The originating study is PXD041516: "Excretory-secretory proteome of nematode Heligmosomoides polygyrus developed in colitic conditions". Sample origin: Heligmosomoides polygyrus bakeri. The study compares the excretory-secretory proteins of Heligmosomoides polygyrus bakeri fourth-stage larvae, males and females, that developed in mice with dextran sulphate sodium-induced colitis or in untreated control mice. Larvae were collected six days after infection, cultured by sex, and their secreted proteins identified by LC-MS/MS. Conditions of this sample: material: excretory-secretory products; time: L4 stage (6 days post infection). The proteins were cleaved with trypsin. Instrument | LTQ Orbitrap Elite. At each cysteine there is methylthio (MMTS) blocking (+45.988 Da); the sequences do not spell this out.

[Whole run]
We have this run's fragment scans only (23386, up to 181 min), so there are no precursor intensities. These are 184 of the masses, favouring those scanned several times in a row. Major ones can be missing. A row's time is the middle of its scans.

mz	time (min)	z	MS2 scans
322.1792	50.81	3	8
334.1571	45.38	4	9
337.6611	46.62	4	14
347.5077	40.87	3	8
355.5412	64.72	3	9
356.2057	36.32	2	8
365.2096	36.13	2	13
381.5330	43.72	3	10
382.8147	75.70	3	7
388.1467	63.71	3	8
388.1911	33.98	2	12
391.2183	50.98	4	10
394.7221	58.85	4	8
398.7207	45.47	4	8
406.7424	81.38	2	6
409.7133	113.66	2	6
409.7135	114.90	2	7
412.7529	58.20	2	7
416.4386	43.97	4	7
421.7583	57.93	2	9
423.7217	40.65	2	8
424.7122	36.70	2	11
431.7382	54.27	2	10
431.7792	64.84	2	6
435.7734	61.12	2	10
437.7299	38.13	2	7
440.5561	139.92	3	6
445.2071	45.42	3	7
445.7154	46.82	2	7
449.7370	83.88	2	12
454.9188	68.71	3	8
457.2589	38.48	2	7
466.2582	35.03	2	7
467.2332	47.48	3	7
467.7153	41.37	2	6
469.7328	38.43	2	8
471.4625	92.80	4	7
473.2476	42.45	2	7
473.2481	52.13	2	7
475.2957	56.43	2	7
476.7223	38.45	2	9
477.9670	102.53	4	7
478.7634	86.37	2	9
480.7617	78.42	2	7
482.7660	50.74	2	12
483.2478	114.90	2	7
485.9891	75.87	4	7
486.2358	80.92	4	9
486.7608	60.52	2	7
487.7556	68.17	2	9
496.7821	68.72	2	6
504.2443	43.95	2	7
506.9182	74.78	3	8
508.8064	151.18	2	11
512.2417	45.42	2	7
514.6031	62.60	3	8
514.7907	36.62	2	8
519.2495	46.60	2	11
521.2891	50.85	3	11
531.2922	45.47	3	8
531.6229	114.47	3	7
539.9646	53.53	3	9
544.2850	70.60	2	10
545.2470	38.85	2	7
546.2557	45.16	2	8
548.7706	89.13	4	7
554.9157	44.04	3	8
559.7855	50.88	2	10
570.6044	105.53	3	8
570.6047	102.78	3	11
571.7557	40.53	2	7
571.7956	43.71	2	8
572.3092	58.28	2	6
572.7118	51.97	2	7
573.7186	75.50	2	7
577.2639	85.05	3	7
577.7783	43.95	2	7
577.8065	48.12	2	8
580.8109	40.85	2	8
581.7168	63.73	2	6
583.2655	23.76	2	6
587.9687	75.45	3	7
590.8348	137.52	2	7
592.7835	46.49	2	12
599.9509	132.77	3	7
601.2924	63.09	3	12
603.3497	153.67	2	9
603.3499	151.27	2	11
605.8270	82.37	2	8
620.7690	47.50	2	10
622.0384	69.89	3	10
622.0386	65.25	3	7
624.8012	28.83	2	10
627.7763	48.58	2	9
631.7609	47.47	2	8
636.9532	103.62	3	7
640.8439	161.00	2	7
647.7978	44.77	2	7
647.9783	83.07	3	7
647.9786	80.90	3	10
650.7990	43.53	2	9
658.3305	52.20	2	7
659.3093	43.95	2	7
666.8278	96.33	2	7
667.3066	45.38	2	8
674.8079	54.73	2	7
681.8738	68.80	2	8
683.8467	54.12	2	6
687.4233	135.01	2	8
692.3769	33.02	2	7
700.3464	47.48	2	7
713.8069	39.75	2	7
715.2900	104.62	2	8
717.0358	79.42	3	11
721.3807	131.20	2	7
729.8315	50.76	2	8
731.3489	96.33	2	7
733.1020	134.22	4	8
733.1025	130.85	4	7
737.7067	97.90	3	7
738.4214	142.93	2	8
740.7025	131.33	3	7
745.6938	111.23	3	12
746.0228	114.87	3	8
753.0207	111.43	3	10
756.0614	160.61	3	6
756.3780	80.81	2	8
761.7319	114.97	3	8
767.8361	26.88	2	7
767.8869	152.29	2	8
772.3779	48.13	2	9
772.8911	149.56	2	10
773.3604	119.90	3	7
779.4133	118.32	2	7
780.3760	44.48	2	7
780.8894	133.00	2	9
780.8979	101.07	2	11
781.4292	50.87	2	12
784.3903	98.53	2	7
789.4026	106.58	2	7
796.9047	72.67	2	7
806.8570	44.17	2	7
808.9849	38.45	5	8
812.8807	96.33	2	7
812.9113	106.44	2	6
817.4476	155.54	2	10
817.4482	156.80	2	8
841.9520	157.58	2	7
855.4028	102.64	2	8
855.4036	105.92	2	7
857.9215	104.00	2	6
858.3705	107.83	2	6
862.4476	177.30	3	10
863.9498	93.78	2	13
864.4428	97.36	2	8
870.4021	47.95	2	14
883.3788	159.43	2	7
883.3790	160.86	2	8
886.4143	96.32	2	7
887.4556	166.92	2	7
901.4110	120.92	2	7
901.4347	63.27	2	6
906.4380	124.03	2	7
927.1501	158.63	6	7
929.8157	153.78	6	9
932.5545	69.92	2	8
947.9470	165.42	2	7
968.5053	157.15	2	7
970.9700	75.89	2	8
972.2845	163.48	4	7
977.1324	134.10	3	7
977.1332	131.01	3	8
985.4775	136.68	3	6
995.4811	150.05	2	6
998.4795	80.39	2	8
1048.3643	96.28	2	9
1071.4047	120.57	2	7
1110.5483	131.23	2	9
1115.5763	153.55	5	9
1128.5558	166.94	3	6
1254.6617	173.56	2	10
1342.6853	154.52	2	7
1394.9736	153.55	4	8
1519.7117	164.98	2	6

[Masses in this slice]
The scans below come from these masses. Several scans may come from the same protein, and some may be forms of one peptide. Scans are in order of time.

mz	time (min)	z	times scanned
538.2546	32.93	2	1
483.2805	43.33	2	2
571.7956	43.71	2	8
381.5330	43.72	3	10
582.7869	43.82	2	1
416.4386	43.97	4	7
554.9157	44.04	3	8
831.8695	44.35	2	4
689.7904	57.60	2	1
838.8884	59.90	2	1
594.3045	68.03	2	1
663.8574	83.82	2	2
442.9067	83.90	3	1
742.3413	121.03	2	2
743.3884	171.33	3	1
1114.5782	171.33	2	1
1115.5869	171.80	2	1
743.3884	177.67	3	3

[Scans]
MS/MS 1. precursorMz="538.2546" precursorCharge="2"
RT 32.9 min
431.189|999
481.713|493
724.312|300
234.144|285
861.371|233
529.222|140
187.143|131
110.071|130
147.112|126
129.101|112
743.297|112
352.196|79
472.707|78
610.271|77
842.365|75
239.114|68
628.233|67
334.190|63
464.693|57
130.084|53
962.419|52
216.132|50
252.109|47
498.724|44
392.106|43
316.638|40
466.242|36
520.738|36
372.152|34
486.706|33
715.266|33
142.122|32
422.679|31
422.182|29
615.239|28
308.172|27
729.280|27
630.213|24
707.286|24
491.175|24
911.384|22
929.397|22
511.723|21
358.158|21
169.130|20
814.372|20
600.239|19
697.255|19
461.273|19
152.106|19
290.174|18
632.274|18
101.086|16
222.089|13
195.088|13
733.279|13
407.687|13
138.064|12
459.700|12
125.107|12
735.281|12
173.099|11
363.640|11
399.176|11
Best hit: LTHNCQVSK [99%]
Protein: Transthyretin-like family protein (HPBE_LOCUS9296, A0A183FP04)
Explained peaks: 431.19 = y7^2 | 481.71 = y8^2 | 724.31 = y6 | 234.14 = y2 | 861.37 = y7 | 187.14 = a2 | 110.07 = H immonium | 147.11 = y1 | 129.10 = y1-H2O | 743.30 = b6 | 352.20 = b3 | 472.71 = y8-H2O^2 | 610.27 = y5 | 842.37 = b7 | 239.11 = int TH | 334.19 = b3-H2O | 130.08 = y1-NH3 | 962.42 = y8 | 216.13 = y2-H2O | 252.11 = int HN | 392.11 = int NCQ | 466.24 = b4 | 372.15 = b6^2 | 422.68 = y7-NH3^2 | 422.18 = y7-H2O^2 | 615.24 = b5 | 707.29 = y6-NH3 | 491.18 = int NCQV | 911.38 = b8-H2O | 929.40 = b8 | 814.37 = a7 | 461.27 = y4 | 363.64 = b6-NH3^2

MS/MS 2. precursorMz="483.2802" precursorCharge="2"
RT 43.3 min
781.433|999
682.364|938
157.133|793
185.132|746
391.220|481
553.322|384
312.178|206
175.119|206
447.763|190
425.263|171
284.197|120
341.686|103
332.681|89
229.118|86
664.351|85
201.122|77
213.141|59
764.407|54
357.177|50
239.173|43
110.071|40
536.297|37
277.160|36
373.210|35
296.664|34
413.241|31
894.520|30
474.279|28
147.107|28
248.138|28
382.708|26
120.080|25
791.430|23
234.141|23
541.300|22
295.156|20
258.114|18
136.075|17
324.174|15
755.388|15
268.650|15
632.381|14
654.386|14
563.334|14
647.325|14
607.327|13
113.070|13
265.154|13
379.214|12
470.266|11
Best hit: ALVEQLHR [99%]
Protein: PGM_PMM_II domain-containing protein (HPBE_LOCUS13939, A0A183FZ08)
Explained peaks: 781.43 = y6 | 682.36 = y5 | 157.13 = a2 | 185.13 = b2 | 391.22 = y6^2 | 553.32 = y4 | 312.18 = y2 | 175.12 = y1 | 447.76 = y7^2 | 425.26 = y3 | 284.20 = b3 | 341.69 = y5^2 | 332.68 = y5-H2O^2 | 229.12 = int VE | 664.35 = y5-H2O | 201.12 = int VE-CO | 764.41 = y6-NH3 | 357.18 = int VEQ | 110.07 = H immonium | 536.30 = y4-NH3 | 413.24 = b4 | 894.52 = y7 | 474.28 = precursor-H2O^2 | 382.71 = y6-NH3^2 | 541.30 = b5 | 268.65 = y4-NH3^2 | 654.39 = b6

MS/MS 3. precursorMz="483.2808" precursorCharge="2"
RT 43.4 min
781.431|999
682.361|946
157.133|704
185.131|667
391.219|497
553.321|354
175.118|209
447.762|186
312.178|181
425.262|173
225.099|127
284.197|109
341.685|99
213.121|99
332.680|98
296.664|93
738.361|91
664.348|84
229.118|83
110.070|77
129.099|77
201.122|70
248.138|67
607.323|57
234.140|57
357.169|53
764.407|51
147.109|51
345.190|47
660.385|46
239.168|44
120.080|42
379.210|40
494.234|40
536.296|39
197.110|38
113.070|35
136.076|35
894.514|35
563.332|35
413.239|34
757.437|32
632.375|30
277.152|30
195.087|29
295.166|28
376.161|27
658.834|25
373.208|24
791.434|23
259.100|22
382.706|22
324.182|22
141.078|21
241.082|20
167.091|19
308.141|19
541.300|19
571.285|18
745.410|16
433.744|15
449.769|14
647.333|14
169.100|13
The same precursor as scan 2 and at about the same time. The peaks in common include that scan's y3, y4, y5, y5^2, y6, y6^2, y7 and y7^2.
Best hit: ALVEQLHR [99%]
Protein: PGM_PMM_II domain-containing protein (HPBE_LOCUS13939, A0A183FZ08)
Explained peaks: 781.43 = y6 | 682.36 = y5 | 157.13 = a2 | 391.22 = y6^2 | 553.32 = y4 | 175.12 = y1 | 447.76 = y7^2 | 312.18 = y2 | 425.26 = y3 | 284.20 = b3 | 341.69 = y5^2 | 332.68 = y5-H2O^2 | 664.35 = y5-H2O | 229.12 = int VE | 110.07 = H immonium | 201.12 = int VE-CO | 764.41 = y6-NH3 | 379.21 = int QLH | 536.30 = y4-NH3 | 894.51 = y7 | 413.24 = b4 | 791.43 = b7 | 382.71 = y6-NH3^2 | 541.30 = b5

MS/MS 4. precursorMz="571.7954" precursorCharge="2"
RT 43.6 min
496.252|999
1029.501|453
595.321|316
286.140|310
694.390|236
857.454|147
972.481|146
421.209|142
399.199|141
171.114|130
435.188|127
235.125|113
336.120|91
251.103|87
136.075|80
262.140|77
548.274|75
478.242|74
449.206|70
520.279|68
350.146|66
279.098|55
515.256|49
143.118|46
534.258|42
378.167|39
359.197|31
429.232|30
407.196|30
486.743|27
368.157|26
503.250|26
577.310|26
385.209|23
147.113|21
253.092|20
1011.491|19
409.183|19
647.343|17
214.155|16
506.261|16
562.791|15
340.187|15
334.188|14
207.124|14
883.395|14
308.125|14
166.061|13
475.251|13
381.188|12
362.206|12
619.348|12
Best hit: IGDYVVPHDK [99%]
Protein: Transthyretin-like family protein (HPBE_LOCUS9296, A0A183FP04)
Explained peaks: 496.25 = y4 | 1029.50 = y9 | 595.32 = y5 | 286.14 = b3 | 694.39 = y6 | 857.45 = y7 | 972.48 = y8 | 421.21 = a4 | 399.20 = y3 | 171.11 = b2 | 435.19 = int GDYV | 336.12 = int GDY | 251.10 = int DY-CO | 136.08 = Y immonium | 262.14 = y2 | 548.27 = b5 | 478.24 = y4-H2O | 449.21 = b4 | 520.28 = a5 | 350.15 = int PHD | 279.10 = int DY | 515.26 = y9^2 | 143.12 = a2 | 378.17 = int DYV | 429.23 = y7^2 | 486.74 = y8^2 | 577.31 = y5-H2O | 147.11 = y1 | 253.09 = int HD | 1011.49 = y9-H2O | 647.34 = b6 | 562.79 = precursor-H2O^2 | 334.19 = int VPH | 381.19 = y3-H2O | 362.21 = int YVV | 619.35 = a6

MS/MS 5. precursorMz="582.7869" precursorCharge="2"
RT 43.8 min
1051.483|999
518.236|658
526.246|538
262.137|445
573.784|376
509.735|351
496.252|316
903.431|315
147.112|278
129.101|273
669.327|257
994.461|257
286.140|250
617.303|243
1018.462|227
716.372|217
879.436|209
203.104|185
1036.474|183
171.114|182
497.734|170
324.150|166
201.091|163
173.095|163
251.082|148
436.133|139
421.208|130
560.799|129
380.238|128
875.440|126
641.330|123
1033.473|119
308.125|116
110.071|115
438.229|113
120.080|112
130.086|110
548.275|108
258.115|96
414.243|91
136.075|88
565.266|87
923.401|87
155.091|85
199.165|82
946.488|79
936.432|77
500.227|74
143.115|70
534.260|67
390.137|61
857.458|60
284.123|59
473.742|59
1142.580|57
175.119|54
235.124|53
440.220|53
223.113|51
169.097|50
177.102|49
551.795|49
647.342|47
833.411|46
Relative to scan 4, the neutral mass is about 21.98 Da heavier. Shared peaks include scan 4's b2, b3, b5, b6 and y1. Shifted by that mass: scan 4's y2 to 284.12, y4 to 518.24, y5 to 617.30, y6 to 716.37, y7 to 879.44.
Best hit: IGDYVVPHDK with a sodium ion in place of a proton (+21.982 Da); the site is not settled [90%]
Protein: Transthyretin-like family protein (HPBE_LOCUS9296, A0A183FP04)
Explained peaks: 1051.48 = y9 | 518.24 = y4 | 526.25 = y9^2 | 573.78 = precursor-H2O^2 | 509.74 = b9^2 | 147.11 = y1 | 129.10 = y1-H2O | 994.46 = y8 | 286.14 = b3 | 617.30 = y5 | 1018.46 = b9 | 716.37 = y6 | 879.44 = y7 | 171.11 = b2 | 497.73 = y8^2 | 1033.47 = y9-H2O | 110.07 = H immonium | 130.09 = y1-NH3 | 548.28 = b5 | 136.08 = Y immonium | 500.23 = y4-H2O | 284.12 = y2 | 440.22 = y7^2 | 647.34 = b6

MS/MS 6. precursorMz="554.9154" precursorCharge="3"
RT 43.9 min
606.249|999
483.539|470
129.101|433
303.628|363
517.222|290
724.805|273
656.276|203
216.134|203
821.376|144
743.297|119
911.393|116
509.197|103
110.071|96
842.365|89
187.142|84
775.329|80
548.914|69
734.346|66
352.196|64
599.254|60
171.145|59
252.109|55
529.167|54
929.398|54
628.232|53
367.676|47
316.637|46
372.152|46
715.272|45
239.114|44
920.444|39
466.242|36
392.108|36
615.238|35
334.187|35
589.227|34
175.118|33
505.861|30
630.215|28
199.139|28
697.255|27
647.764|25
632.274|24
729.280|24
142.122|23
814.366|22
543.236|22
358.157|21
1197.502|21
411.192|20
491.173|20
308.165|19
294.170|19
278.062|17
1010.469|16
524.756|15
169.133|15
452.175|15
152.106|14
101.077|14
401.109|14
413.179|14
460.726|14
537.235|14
Relative to scan 1, the neutral mass is about 587.23 Da heavier. The peaks in common include that scan's b3, b4, b5, b6, b6^2, b7 and b8. Moved by the same mass, divided by the ion's charge: that scan's y1 to 734.35 (y6 here), y2 to 821.38 (y7 here), y5 to 1197.50 (y10 here), y7^2 to 724.81 (y12^2 here), y8^2 to 775.33 (y13^2 here).
Best hit: LTHNCQVSKPGCQR [99%]
Protein: Transthyretin-like family protein (HPBE_LOCUS9296, A0A183FP04)
Explained peaks: 606.25 = y5 | 483.54 = y12^3 | 303.63 = y5^2 | 517.22 = y13^3 | 724.81 = y12^2 | 656.28 = y11^2 | 216.13 = int SK | 821.38 = y7 | 743.30 = b6 | 911.39 = b8-H2O | 509.20 = y4 | 110.07 = H immonium | 842.37 = b7 | 187.14 = a2 | 775.33 = y13^2 | 548.91 = precursor-H2O^3 | 734.35 = y6 | 352.20 = b3 | 599.25 = y10^2 | 252.11 = int HN | 529.17 = int HNCQ | 929.40 = b8 | 367.68 = y6^2 | 372.15 = b6^2 | 239.11 = int TH | 920.44 = y8 | 466.24 = b4 | 392.11 = int NCQ | 615.24 = b5 | 334.19 = b3-H2O | 589.23 = y5-NH3 | 175.12 = y1 | 647.76 = y11-NH3^2 | 814.37 = a7 | 1197.50 = y10 | 411.19 = y7^2 | 491.17 = int NCQV | 278.06 = int CQ | 524.76 = y9^2 | 452.18 = y3 | 401.11 = int HNC | 460.73 = y8^2

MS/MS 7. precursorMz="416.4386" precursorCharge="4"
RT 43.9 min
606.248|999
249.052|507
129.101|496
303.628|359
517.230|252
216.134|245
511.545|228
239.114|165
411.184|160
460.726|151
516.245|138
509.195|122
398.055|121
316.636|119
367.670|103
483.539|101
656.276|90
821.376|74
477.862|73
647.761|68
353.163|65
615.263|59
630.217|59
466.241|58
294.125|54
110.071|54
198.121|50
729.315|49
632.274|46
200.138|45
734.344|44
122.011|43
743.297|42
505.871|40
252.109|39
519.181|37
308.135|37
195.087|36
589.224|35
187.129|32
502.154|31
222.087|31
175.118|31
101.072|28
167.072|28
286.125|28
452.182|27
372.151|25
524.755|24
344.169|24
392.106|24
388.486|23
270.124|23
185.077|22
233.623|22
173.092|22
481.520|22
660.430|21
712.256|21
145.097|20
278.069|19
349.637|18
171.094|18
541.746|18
Same neutral mass as scan 6, in a different charge state and at about the same time. Shared peaks include that scan's y5, y5^2, y6, y7, y8^2, y9^2, y11^2 and y12^3.
Best hit: LTHNCQVSKPGCQR [99%]
Protein: Transthyretin-like family protein (HPBE_LOCUS9296, A0A183FP04)
Explained peaks: 606.25 = y5 | 303.63 = y5^2 | 216.13 = int SK | 239.11 = int TH | 460.73 = y8^2 | 516.25 = y9-NH3^2 | 509.20 = y4 | 483.54 = y12^3 | 656.28 = y11^2 | 821.38 = y7 | 647.76 = y11-NH3^2 | 466.24 = b4 | 110.07 = H immonium | 734.34 = y6 | 743.30 = b6 | 252.11 = int HN | 589.22 = y5-NH3 | 502.15 = int THNC | 175.12 = y1 | 101.07 = Q immonium | 372.15 = b6^2 | 524.76 = y9^2 | 392.11 = int NCQ | 233.62 = b4^2

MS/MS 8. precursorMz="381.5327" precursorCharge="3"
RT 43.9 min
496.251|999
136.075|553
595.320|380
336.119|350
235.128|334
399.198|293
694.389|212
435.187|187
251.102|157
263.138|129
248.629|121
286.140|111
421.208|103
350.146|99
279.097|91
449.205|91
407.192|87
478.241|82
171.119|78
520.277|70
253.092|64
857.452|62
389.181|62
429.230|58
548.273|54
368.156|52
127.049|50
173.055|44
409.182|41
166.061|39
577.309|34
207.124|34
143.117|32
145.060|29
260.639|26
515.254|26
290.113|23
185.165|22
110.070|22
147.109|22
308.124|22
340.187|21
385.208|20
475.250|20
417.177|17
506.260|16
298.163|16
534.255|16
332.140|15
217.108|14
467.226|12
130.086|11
The same neutral mass as scan 4, at another charge and at about the same time. Recurring here: scan 4's b5, y3, y4, y5, y6, y7, y7^2 and y9^2.
Best hit: IGDYVVPHDK [99%]
Protein: Transthyretin-like family protein (HPBE_LOCUS9296, A0A183FP04)
Explained peaks: 496.25 = y4 | 136.08 = Y immonium | 595.32 = y5 | 336.12 = int GDY | 399.20 = y3 | 694.39 = y6 | 435.19 = int GDYV | 251.10 = int DY-CO | 263.14 = int YV | 248.63 = y4^2 | 286.14 = b3 | 421.21 = a4 | 350.15 = int PHD | 279.10 = int DY | 449.21 = b4 | 478.24 = y4-H2O | 520.28 = a5 | 253.09 = int HD | 857.45 = y7 | 429.23 = y7^2 | 548.27 = b5 | 173.06 = int GD | 577.31 = y5-H2O | 143.12 = a2 | 145.06 = int GD-CO | 515.25 = y9^2 | 110.07 = H immonium | 298.16 = y5^2 | 130.09 = y1-NH3

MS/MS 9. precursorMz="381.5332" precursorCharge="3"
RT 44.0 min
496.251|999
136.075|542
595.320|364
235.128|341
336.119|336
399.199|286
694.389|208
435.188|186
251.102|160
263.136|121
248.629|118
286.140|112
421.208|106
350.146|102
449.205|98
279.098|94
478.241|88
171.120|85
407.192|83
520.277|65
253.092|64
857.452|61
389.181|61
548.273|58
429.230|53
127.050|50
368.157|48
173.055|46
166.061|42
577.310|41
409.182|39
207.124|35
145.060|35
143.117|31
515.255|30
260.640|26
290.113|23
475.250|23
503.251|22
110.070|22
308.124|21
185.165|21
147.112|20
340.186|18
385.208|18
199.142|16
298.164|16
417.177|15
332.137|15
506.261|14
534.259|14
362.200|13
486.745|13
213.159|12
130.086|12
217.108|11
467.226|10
The same precursor as scan 8 and at about the same time. The peaks in common include that scan's y4, y4^2, y5, y5^2, y6, y7, y7^2 and y9^2.
Best hit: IGDYVVPHDK [99%]
Protein: Transthyretin-like family protein (HPBE_LOCUS9296, A0A183FP04)
Explained peaks: 496.25 = y4 | 136.08 = Y immonium | 595.32 = y5 | 336.12 = int GDY | 399.20 = y3 | 694.39 = y6 | 435.19 = int GDYV | 251.10 = int DY-CO | 248.63 = y4^2 | 286.14 = b3 | 421.21 = a4 | 350.15 = int PHD | 449.21 = b4 | 279.10 = int DY | 478.24 = y4-H2O | 520.28 = a5 | 253.09 = int HD | 857.45 = y7 | 548.27 = b5 | 429.23 = y7^2 | 173.06 = int GD | 577.31 = y5-H2O | 145.06 = int GD-CO | 143.12 = a2 | 515.26 = y9^2 | 110.07 = H immonium | 147.11 = y1 | 199.14 = int VV | 298.16 = y5^2 | 486.75 = y8^2 | 130.09 = y1-NH3

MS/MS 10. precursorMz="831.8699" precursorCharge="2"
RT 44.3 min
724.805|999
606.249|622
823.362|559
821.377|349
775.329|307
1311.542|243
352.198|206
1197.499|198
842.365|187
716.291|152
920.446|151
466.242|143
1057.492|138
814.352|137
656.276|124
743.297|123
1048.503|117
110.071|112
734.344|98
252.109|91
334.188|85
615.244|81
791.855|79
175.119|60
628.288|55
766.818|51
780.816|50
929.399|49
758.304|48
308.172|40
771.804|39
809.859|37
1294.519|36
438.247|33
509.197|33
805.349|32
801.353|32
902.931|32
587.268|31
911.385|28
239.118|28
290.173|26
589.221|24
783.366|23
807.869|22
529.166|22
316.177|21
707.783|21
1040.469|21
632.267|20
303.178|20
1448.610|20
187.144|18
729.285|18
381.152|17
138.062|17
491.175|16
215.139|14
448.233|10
The same neutral mass as scan 7, at another charge and at about the same time. The peaks in common include that scan's b4, b6, y1, y4, y5, y6, y7 and y11^2.
Best hit: LTHNCQVSKPGCQR [99%]
Protein: Transthyretin-like family protein (HPBE_LOCUS9296, A0A183FP04)
Explained peaks: 724.81 = y12^2 | 606.25 = y5 | 823.36 = precursor-NH3^2 | 821.38 = y7 | 775.33 = y13^2 | 1311.54 = y11 | 352.20 = b3 | 1197.50 = y10 | 842.37 = b7 | 716.29 = y12-NH3^2 | 920.45 = y8 | 466.24 = b4 | 1057.49 = b9 | 656.28 = y11^2 | 743.30 = b6 | 1048.50 = y9 | 110.07 = H immonium | 734.34 = y6 | 252.11 = int HN | 334.19 = b3-H2O | 615.24 = b5 | 175.12 = y1 | 766.82 = y13-NH3^2 | 929.40 = b8 | 1294.52 = y11-NH3 | 438.25 = a4 | 509.20 = y4 | 911.39 = b8-H2O | 589.22 = y5-NH3 | 529.17 = int HNCQ | 1040.47 = b9-NH3 | 303.18 = y2 | 1448.61 = y12 | 187.14 = a2 | 491.18 = int NCQV | 215.14 = b2 | 448.23 = b4-H2O

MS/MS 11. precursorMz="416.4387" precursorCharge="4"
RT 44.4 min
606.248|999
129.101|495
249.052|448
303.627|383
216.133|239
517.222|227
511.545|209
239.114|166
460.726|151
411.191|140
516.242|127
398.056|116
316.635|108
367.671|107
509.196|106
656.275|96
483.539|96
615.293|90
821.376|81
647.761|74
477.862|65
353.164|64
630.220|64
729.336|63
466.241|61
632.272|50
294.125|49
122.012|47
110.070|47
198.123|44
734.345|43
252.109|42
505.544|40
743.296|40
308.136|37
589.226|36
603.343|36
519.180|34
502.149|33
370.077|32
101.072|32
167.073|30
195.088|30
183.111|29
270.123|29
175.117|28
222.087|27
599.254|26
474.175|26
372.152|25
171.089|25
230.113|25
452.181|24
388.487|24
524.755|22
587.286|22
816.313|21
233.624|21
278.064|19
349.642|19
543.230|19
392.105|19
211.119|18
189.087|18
The same precursor as scan 7 and at about the same time. The peaks in common include scan 7's y5, y5^2, y6, y7, y8^2, y9^2, y11^2 and y12^3.
Best hit: LTHNCQVSKPGCQR [99%]
Protein: Transthyretin-like family protein (HPBE_LOCUS9296, A0A183FP04)
Explained peaks: 606.25 = y5 | 303.63 = y5^2 | 216.13 = int SK | 517.22 = y13^3 | 239.11 = int TH | 460.73 = y8^2 | 411.19 = y7^2 | 516.24 = y9-NH3^2 | 367.67 = y6^2 | 509.20 = y4 | 656.28 = y11^2 | 483.54 = y12^3 | 821.38 = y7 | 647.76 = y11-NH3^2 | 466.24 = b4 | 110.07 = H immonium | 198.12 = int SK-H2O | 734.35 = y6 | 252.11 = int HN | 743.30 = b6 | 589.23 = y5-NH3 | 101.07 = Q immonium | 175.12 = y1 | 599.25 = y10^2 | 372.15 = b6^2 | 524.76 = y9^2 | 233.62 = b4^2 | 278.06 = int CQ | 392.11 = int NCQ | 211.12 = int TH-CO

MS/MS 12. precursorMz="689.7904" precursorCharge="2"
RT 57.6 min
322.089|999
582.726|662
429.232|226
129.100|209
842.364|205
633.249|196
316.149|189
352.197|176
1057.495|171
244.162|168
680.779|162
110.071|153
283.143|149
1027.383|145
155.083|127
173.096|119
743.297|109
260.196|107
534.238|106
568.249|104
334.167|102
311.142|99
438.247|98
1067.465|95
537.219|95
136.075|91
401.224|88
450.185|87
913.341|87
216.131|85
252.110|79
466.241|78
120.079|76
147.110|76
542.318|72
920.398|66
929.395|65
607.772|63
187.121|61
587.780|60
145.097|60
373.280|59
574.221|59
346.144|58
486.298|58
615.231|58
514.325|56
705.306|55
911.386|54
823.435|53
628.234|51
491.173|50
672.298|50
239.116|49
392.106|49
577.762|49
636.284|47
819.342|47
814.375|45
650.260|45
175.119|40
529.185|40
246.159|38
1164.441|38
Compared with scan 6, this peptide measures about 284.16 Da lighter. Recurring here: that scan's b3, b4, b6, b7 and b8. Shifted by that mass: scan 6's y5 to 322.09 (y3 here), y6 to 450.19 (y4 here), y7 to 537.22 (y5 here), y8 to 636.28 (y6 here), y10 to 913.34 (y8 here).
Best hit: LTHNCQVSKPGC [99%]
Protein: Transthyretin-like family protein (HPBE_LOCUS9296, A0A183FP04)
Explained peaks: 322.09 = y3 | 582.73 = y10^2 | 842.36 = b7 | 633.25 = y11^2 | 352.20 = b3 | 1057.50 = b9 | 680.78 = precursor-H2O^2 | 110.07 = H immonium | 1027.38 = y9 | 155.08 = int PG | 743.30 = b6 | 438.25 = a4 | 537.22 = y5 | 450.19 = y4 | 913.34 = y8 | 252.11 = int HN | 466.24 = b4 | 929.40 = b8 | 911.39 = b8-H2O | 491.17 = int NCQV | 239.12 = int TH | 392.11 = int NCQ | 636.28 = y6 | 814.38 = a7 | 1164.44 = y10

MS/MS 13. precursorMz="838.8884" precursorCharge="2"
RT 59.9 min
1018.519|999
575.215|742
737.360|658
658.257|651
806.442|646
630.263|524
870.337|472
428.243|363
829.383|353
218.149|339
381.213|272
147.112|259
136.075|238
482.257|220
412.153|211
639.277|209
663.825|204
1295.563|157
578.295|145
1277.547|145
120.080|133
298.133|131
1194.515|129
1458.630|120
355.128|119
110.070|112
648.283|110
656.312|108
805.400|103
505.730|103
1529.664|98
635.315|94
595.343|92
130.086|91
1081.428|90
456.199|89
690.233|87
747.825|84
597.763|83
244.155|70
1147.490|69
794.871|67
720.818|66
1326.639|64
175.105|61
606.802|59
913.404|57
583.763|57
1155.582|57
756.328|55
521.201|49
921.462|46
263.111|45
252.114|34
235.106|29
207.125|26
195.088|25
Best hit: SDFGGGHPDPNLTYAK picked at isotope +1 [99%]
Protein: PGM_PMM_II domain-containing protein (HPBE_LOCUS13939, A0A183FZ08)
Explained peaks: 1018.52 = y9 | 737.36 = y14^2 | 658.26 = b7 | 806.44 = y7 | 630.26 = a7 | 870.34 = b9 | 829.38 = precursor-H2O^2 | 218.15 = y2 | 381.21 = y3 | 147.11 = y1 | 136.08 = Y immonium | 482.26 = y4 | 639.28 = b13-H2O^2 | 663.83 = y13^2 | 1295.56 = b13 | 578.30 = y10^2 | 1277.55 = b13-H2O | 120.08 = F immonium | 1194.52 = b12 | 1458.63 = b14 | 110.07 = H immonium | 648.28 = b13^2 | 1529.66 = b15 | 635.32 = y12^2 | 595.34 = y5 | 130.09 = y1-NH3 | 1081.43 = b11 | 597.76 = b12^2 | 794.87 = y15^2 | 720.82 = b14-H2O^2 | 1326.64 = y13 | 606.80 = y11^2 | 1155.58 = y10 | 756.33 = b15-H2O^2 | 521.20 = b6 | 921.46 = y8 | 235.11 = int YA | 195.09 = int GH

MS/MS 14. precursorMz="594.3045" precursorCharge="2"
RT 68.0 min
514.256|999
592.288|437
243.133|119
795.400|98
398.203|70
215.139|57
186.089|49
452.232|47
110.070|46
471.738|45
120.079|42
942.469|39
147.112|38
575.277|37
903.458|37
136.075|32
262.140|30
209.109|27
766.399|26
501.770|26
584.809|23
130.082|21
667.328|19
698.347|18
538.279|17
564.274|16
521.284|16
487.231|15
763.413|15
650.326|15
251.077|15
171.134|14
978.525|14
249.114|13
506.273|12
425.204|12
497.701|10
Best hit: ANVHVELYDK [99%]
Protein: Transthyretin-like family protein (HPBE_LOCUS9296, A0A183FP04)
Explained peaks: 186.09 = b2 | 452.23 = y7^2 | 110.07 = H immonium | 147.11 = y1 | 903.46 = y7 | 136.08 = Y immonium | 262.14 = y2 | 766.40 = y6 | 501.77 = y8^2 | 667.33 = y5 | 521.28 = b5 | 763.41 = b7 | 650.33 = b6 | 425.20 = y3

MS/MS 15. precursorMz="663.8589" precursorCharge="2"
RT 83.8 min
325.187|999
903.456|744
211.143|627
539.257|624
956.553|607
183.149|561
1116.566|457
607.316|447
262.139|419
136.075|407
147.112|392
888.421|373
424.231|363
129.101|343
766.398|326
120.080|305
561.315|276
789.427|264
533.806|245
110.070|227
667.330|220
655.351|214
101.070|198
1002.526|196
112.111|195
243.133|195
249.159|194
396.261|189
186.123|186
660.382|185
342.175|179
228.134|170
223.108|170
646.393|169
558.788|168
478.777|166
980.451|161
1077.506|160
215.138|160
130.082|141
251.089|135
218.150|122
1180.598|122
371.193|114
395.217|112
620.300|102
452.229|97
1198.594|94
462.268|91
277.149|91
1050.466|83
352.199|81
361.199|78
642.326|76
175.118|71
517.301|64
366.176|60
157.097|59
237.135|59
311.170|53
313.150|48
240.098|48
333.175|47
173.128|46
Best hit: unknown

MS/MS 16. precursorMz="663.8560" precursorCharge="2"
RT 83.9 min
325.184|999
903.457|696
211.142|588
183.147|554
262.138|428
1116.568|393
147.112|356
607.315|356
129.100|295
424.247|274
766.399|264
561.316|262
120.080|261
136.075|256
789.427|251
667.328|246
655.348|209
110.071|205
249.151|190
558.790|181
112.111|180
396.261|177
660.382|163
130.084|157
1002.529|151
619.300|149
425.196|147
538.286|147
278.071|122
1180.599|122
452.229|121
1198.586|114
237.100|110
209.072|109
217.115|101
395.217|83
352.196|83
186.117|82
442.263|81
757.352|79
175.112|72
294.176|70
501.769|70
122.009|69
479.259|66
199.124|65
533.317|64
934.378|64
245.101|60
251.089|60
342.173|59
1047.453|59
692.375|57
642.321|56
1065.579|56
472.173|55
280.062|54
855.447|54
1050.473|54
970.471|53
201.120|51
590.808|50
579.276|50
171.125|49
Best hit: [Delta:H(2)C(2)]-LANVHVELYDK [40%]; or something unlisted [60%]
Protein: Transthyretin-like family protein (HPBE_LOCUS9296, A0A183FP04), if the peptide is right
Explained peaks: 325.18 = b3 | 903.46 = y7 | 211.14 = b2 | 183.15 = a2 | 262.14 = y2 | 1116.57 = y9 | 147.11 = y1 | 766.40 = y6 | 561.32 = b5 | 136.08 = Y immonium | 789.43 = b7 | 667.33 = y5 | 655.35 = precursor-NH3^2 | 110.07 = H immonium | 558.79 = y9^2 | 112.11 = a1 | 660.38 = b6 | 130.08 = y1-NH3 | 1002.53 = y8 | 425.20 = y3 | 538.29 = y4 | 1180.60 = b10 | 452.23 = y7^2 | 395.22 = b7^2 | 501.77 = y8^2 | 479.26 = int HVEL | 533.32 = a5 | 1065.58 = b9 | 590.81 = b10^2

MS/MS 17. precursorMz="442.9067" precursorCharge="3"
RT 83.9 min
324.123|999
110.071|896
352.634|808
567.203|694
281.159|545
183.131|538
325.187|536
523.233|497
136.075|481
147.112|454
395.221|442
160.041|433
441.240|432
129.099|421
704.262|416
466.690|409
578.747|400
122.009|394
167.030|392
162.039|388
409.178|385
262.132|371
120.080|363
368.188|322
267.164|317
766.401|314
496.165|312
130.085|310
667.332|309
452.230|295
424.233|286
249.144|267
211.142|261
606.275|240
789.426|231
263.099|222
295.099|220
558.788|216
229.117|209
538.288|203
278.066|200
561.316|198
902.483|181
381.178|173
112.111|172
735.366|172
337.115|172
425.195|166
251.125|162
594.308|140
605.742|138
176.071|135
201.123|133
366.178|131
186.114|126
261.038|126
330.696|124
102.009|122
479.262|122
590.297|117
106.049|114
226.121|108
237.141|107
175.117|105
Compared with scan 14, this peptide measures about 139.10 Da heavier. Shared peaks include that scan's y1, y3, y5, y6 and y7^2. Shifted by that mass: that scan's b2 to 325.19 (b3 here), b6 to 789.43 (b7 here).
Best hit: [Delta:H(2)C(2)]-LANVHVELYDK [85%]; or something unlisted [15%]
Protein: Transthyretin-like family protein (HPBE_LOCUS9296, A0A183FP04)
Explained peaks: 110.07 = H immonium | 281.16 = b5^2 | 325.19 = b3 | 136.08 = Y immonium | 147.11 = y1 | 395.22 = b7^2 | 766.40 = y6 | 130.09 = y1-NH3 | 667.33 = y5 | 452.23 = y7^2 | 211.14 = b2 | 789.43 = b7 | 558.79 = y9^2 | 538.29 = y4 | 561.32 = b5 | 112.11 = a1 | 425.20 = y3 | 594.31 = y10^2 | 366.18 = int HVE | 330.70 = b6^2 | 479.26 = int HVEL

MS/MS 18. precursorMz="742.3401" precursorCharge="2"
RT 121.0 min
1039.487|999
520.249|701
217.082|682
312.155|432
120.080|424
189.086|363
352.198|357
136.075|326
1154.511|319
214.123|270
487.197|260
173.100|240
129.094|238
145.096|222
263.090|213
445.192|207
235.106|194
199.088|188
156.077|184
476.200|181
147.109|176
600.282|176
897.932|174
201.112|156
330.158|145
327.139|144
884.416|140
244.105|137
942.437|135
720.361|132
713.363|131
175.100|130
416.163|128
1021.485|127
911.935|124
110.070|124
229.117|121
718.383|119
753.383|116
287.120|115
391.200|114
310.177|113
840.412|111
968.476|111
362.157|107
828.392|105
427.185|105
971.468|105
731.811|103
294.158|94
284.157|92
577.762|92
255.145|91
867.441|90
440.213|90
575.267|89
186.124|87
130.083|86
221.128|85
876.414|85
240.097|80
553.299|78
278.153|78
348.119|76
Best hit: DTLDPNDLLAEMH [99%]
Protein: Transthyretin-like family protein (HPBE_LOCUS9296, A0A183FP04)
Explained peaks: 1039.49 = y9 | 520.25 = y9^2 | 217.08 = b2 | 312.16 = b3-H2O | 189.09 = a2 | 1154.51 = y10 | 487.20 = y4 | 445.19 = b4 | 156.08 = y1 | 600.28 = y5 | 942.44 = y8 | 713.36 = y6 | 416.16 = y3 | 1021.49 = y9-H2O | 110.07 = H immonium | 229.12 = int LD | 287.12 = y2 | 828.39 = y7 | 427.19 = b4-H2O | 577.76 = y10^2 | 440.21 = int LDPN | 553.30 = int PNDLL

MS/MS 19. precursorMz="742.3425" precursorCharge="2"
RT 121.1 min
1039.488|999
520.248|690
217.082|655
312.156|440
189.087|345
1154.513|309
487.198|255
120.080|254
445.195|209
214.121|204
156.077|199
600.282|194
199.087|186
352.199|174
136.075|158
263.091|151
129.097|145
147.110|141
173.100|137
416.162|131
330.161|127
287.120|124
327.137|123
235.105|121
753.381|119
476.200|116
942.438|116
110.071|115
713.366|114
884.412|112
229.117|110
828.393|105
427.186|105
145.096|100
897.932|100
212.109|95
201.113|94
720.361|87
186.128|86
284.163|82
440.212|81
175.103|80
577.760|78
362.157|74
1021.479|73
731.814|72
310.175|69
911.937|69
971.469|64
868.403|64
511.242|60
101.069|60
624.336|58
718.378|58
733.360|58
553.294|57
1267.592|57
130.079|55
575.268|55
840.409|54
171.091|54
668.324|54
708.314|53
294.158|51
The same precursor as scan 18 and at about the same time. Shared peaks include that scan's y5, y6, y7, y8, y9, y9^2, y10 and y10^2.
Best hit: DTLDPNDLLAEMH [99%]
Protein: Transthyretin-like family protein (HPBE_LOCUS9296, A0A183FP04)
Explained peaks: 1039.49 = y9 | 520.25 = y9^2 | 217.08 = b2 | 312.16 = b3-H2O | 189.09 = a2 | 1154.51 = y10 | 487.20 = y4 | 445.20 = b4 | 156.08 = y1 | 600.28 = y5 | 416.16 = y3 | 287.12 = y2 | 942.44 = y8 | 110.07 = H immonium | 713.37 = y6 | 884.41 = b8 | 229.12 = int LD | 828.39 = y7 | 427.19 = b4-H2O | 440.21 = int LDPN | 577.76 = y10^2 | 1021.48 = y9-H2O | 511.24 = y9-H2O^2 | 624.34 = int PNDLLA | 1267.59 = y11

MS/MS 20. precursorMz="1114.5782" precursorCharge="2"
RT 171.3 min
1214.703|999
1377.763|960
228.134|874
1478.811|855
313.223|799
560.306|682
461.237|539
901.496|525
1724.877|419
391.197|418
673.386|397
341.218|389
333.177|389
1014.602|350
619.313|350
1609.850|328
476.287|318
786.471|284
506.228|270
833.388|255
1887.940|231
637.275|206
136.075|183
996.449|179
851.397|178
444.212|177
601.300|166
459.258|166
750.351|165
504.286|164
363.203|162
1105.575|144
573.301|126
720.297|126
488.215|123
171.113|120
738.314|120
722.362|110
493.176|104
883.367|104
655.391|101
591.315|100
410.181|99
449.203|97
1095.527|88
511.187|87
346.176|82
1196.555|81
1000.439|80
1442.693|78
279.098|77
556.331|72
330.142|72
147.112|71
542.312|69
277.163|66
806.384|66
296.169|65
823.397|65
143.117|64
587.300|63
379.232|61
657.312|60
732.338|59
Best hit: IGGLYDMTYVTLDIIVQGEK [99%]
Protein: Transthyretin-like family protein (HPBE_LOCUS9296, A0A183FP04)
Explained peaks: 1214.70 = y11 | 1377.76 = y12 | 228.13 = b3 | 1478.81 = y13 | 313.22 = a4 | 560.31 = y5 | 461.24 = y4 | 901.50 = y8 | 1724.88 = y15 | 391.20 = int GGLY | 673.39 = y6 | 341.22 = b4 | 333.18 = y3 | 619.31 = b6 | 1609.85 = y14 | 476.29 = a5 | 786.47 = y7 | 833.39 = b8-H2O | 1887.94 = y16 | 136.08 = Y immonium | 996.45 = b9-H2O | 851.40 = b8 | 444.21 = y4-NH3 | 601.30 = b6-H2O | 750.35 = b7 | 504.29 = b5 | 1105.58 = precursor-H2O^2 | 171.11 = b2 | 591.32 = a6 | 449.20 = int GLYD | 1095.53 = b10-H2O | 511.19 = int YDMT | 1196.56 = b11-H2O | 1442.69 = b13 | 279.10 = int YD | 147.11 = y1 | 823.40 = a8 | 143.12 = a2 | 732.34 = b7-H2O

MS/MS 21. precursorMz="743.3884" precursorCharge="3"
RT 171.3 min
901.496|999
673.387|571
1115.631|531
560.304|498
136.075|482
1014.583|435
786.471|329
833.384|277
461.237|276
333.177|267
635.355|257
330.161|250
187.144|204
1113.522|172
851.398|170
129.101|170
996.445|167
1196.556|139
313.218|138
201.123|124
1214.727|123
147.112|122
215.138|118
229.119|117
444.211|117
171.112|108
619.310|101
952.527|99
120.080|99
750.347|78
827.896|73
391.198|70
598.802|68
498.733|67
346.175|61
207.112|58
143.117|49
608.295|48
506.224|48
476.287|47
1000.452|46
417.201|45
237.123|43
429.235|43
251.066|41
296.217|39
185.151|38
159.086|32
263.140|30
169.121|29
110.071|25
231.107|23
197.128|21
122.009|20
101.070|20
The same neutral mass as scan 20, in a different charge state and at about the same time. Recurring here: that scan's b8, y1, y3, y4, y5, y6, y7 and y8.
Best hit: IGGLYDMTYVTLDIIVQGEK [98%]
Protein: Transthyretin-like family protein (HPBE_LOCUS9296, A0A183FP04)
Explained peaks: 901.50 = y8 | 673.39 = y6 | 1115.63 = y10 | 560.30 = y5 | 136.08 = Y immonium | 1014.58 = y9 | 786.47 = y7 | 833.38 = b8-H2O | 461.24 = y4 | 333.18 = y3 | 187.14 = int TL-CO | 1113.52 = b10 | 851.40 = b8 | 129.10 = y1-H2O | 996.45 = b9-H2O | 1196.56 = b11-H2O | 201.12 = int VT | 147.11 = y1 | 215.14 = int TL | 229.12 = int LD | 444.21 = y4-NH3 | 171.11 = b2 | 619.31 = b6 | 750.35 = b7 | 391.20 = int GGLY | 143.12 = a2 | 429.24 = int VTLD | 263.14 = int YV | 197.13 = int TL-H2O | 101.07 = Q immonium

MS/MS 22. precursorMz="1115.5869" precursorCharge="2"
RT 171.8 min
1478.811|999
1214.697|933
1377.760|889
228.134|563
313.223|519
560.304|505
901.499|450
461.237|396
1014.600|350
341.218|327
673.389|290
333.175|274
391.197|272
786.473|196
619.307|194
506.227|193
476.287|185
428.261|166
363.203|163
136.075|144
Best hit: IGGLYDMTYVTLDIIVQGEK picked at isotope +2 [99%]
Protein: Transthyretin-like family protein (HPBE_LOCUS9296, A0A183FP04)
Explained peaks: 1478.81 = y13 | 1214.70 = y11 | 1377.76 = y12 | 228.13 = b3 | 313.22 = a4 | 560.30 = y5 | 901.50 = y8 | 461.24 = y4 | 341.22 = b4 | 673.39 = y6 | 333.18 = y3 | 391.20 = int GGLY | 786.47 = y7 | 619.31 = b6 | 136.08 = Y immonium

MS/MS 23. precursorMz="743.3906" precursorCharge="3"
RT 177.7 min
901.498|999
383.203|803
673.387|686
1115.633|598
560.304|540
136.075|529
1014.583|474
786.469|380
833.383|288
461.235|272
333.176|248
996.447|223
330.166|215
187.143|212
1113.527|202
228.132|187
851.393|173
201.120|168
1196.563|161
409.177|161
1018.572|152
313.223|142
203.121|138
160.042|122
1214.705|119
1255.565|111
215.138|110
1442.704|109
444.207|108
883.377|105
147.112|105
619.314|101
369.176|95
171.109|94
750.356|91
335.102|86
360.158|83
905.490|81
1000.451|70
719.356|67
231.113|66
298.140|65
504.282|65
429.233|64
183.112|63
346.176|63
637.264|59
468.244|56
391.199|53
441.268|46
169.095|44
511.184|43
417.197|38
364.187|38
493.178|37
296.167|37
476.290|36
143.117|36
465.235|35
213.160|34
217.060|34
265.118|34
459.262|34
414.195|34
Same precursor as scan 21, but 6 min later. Recurring here: scan 21's y3, y4, y5, y6, y7, y8, y9 and y10.
Best hit: IGGLYDMTYVTLDIIVQGEK [99%]
Protein: Transthyretin-like family protein (HPBE_LOCUS9296, A0A183FP04)
Explained peaks: 901.50 = y8 | 673.39 = y6 | 1115.63 = y10 | 560.30 = y5 | 136.08 = Y immonium | 1014.58 = y9 | 786.47 = y7 | 833.38 = b8-H2O | 461.24 = y4 | 333.18 = y3 | 996.45 = b9-H2O | 330.17 = int TLD | 187.14 = int TL-CO | 1113.53 = b10 | 228.13 = b3 | 851.39 = b8 | 1196.56 = b11-H2O | 1214.71 = y11 | 215.14 = int TL | 1442.70 = b13 | 444.21 = y4-NH3 | 147.11 = y1 | 619.31 = b6 | 171.11 = b2 | 750.36 = b7 | 504.28 = b5 | 429.23 = int VTLD | 346.18 = int TYV-H2O | 391.20 = int GGLY | 441.27 = int DIIV | 511.18 = int YDMT | 364.19 = int TYV | 476.29 = a5 | 143.12 = a2 | 465.24 = int TYVT | 213.16 = int IV | 265.12 = int TY | 414.20 = int VQGE

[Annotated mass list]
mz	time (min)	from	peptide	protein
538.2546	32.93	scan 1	LTHNCQVSK	Transthyretin-like family protein (A0A183FP04)
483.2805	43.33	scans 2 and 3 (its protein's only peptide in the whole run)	ALVEQLHR	PGM_PMM_II domain-containing protein (A0A183FZ08) (rests on one peptide)
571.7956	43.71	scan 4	IGDYVVPHDK	Transthyretin-like family protein (A0A183FP04)
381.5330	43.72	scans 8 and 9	IGDYVVPHDK	Transthyretin-like family protein (A0A183FP04)
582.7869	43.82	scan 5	IGDYVVPHDK with a sodium ion in place of a proton (+21.982 Da) (unlocalised)	Transthyretin-like family protein (A0A183FP04)
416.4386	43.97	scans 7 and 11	LTHNCQVSKPGCQR	Transthyretin-like family protein (A0A183FP04)
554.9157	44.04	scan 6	LTHNCQVSKPGCQR	Transthyretin-like family protein (A0A183FP04)
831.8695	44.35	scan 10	LTHNCQVSKPGCQR	Transthyretin-like family protein (A0A183FP04)
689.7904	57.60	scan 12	LTHNCQVSKPGC	Transthyretin-like family protein (A0A183FP04)
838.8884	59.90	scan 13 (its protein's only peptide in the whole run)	SDFGGGHPDPNLTYAK picked at isotope +1	PGM_PMM_II domain-containing protein (A0A183FZ08) (rests on one peptide)
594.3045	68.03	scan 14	ANVHVELYDK	Transthyretin-like family protein (A0A183FP04)
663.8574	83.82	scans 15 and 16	[Delta:H(2)C(2)]-LANVHVELYDK (only a guess)	Transthyretin-like family protein (A0A183FP04), if the peptide is right
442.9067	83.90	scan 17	[Delta:H(2)C(2)]-LANVHVELYDK	Transthyretin-like family protein (A0A183FP04)
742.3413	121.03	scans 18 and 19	DTLDPNDLLAEMH	Transthyretin-like family protein (A0A183FP04)
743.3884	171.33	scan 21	IGGLYDMTYVTLDIIVQGEK	Transthyretin-like family protein (A0A183FP04)
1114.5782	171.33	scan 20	IGGLYDMTYVTLDIIVQGEK	Transthyretin-like family protein (A0A183FP04)
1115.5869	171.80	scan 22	IGGLYDMTYVTLDIIVQGEK picked at isotope +2	Transthyretin-like family protein (A0A183FP04)
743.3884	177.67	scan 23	IGGLYDMTYVTLDIIVQGEK	Transthyretin-like family protein (A0A183FP04)

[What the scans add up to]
- Scans 1, 4, 5, 6, 7, 8, 9, 10, 11, 12, 14, 17, 18, 19, 20, 21, 22 and 23: 8 peptides of Transthyretin-like family protein (HPBE_LOCUS9296, A0A183FP04). These scans cover residues 37-60 and 85-128 of its 131 residues. Scan 16 may belong here too.
- Scans 2, 3 and 13: 2 peptides of PGM_PMM_II domain-containing protein (HPBE_LOCUS13939, A0A183FZ08). These scans cover residues 48-71 of its 147 residues.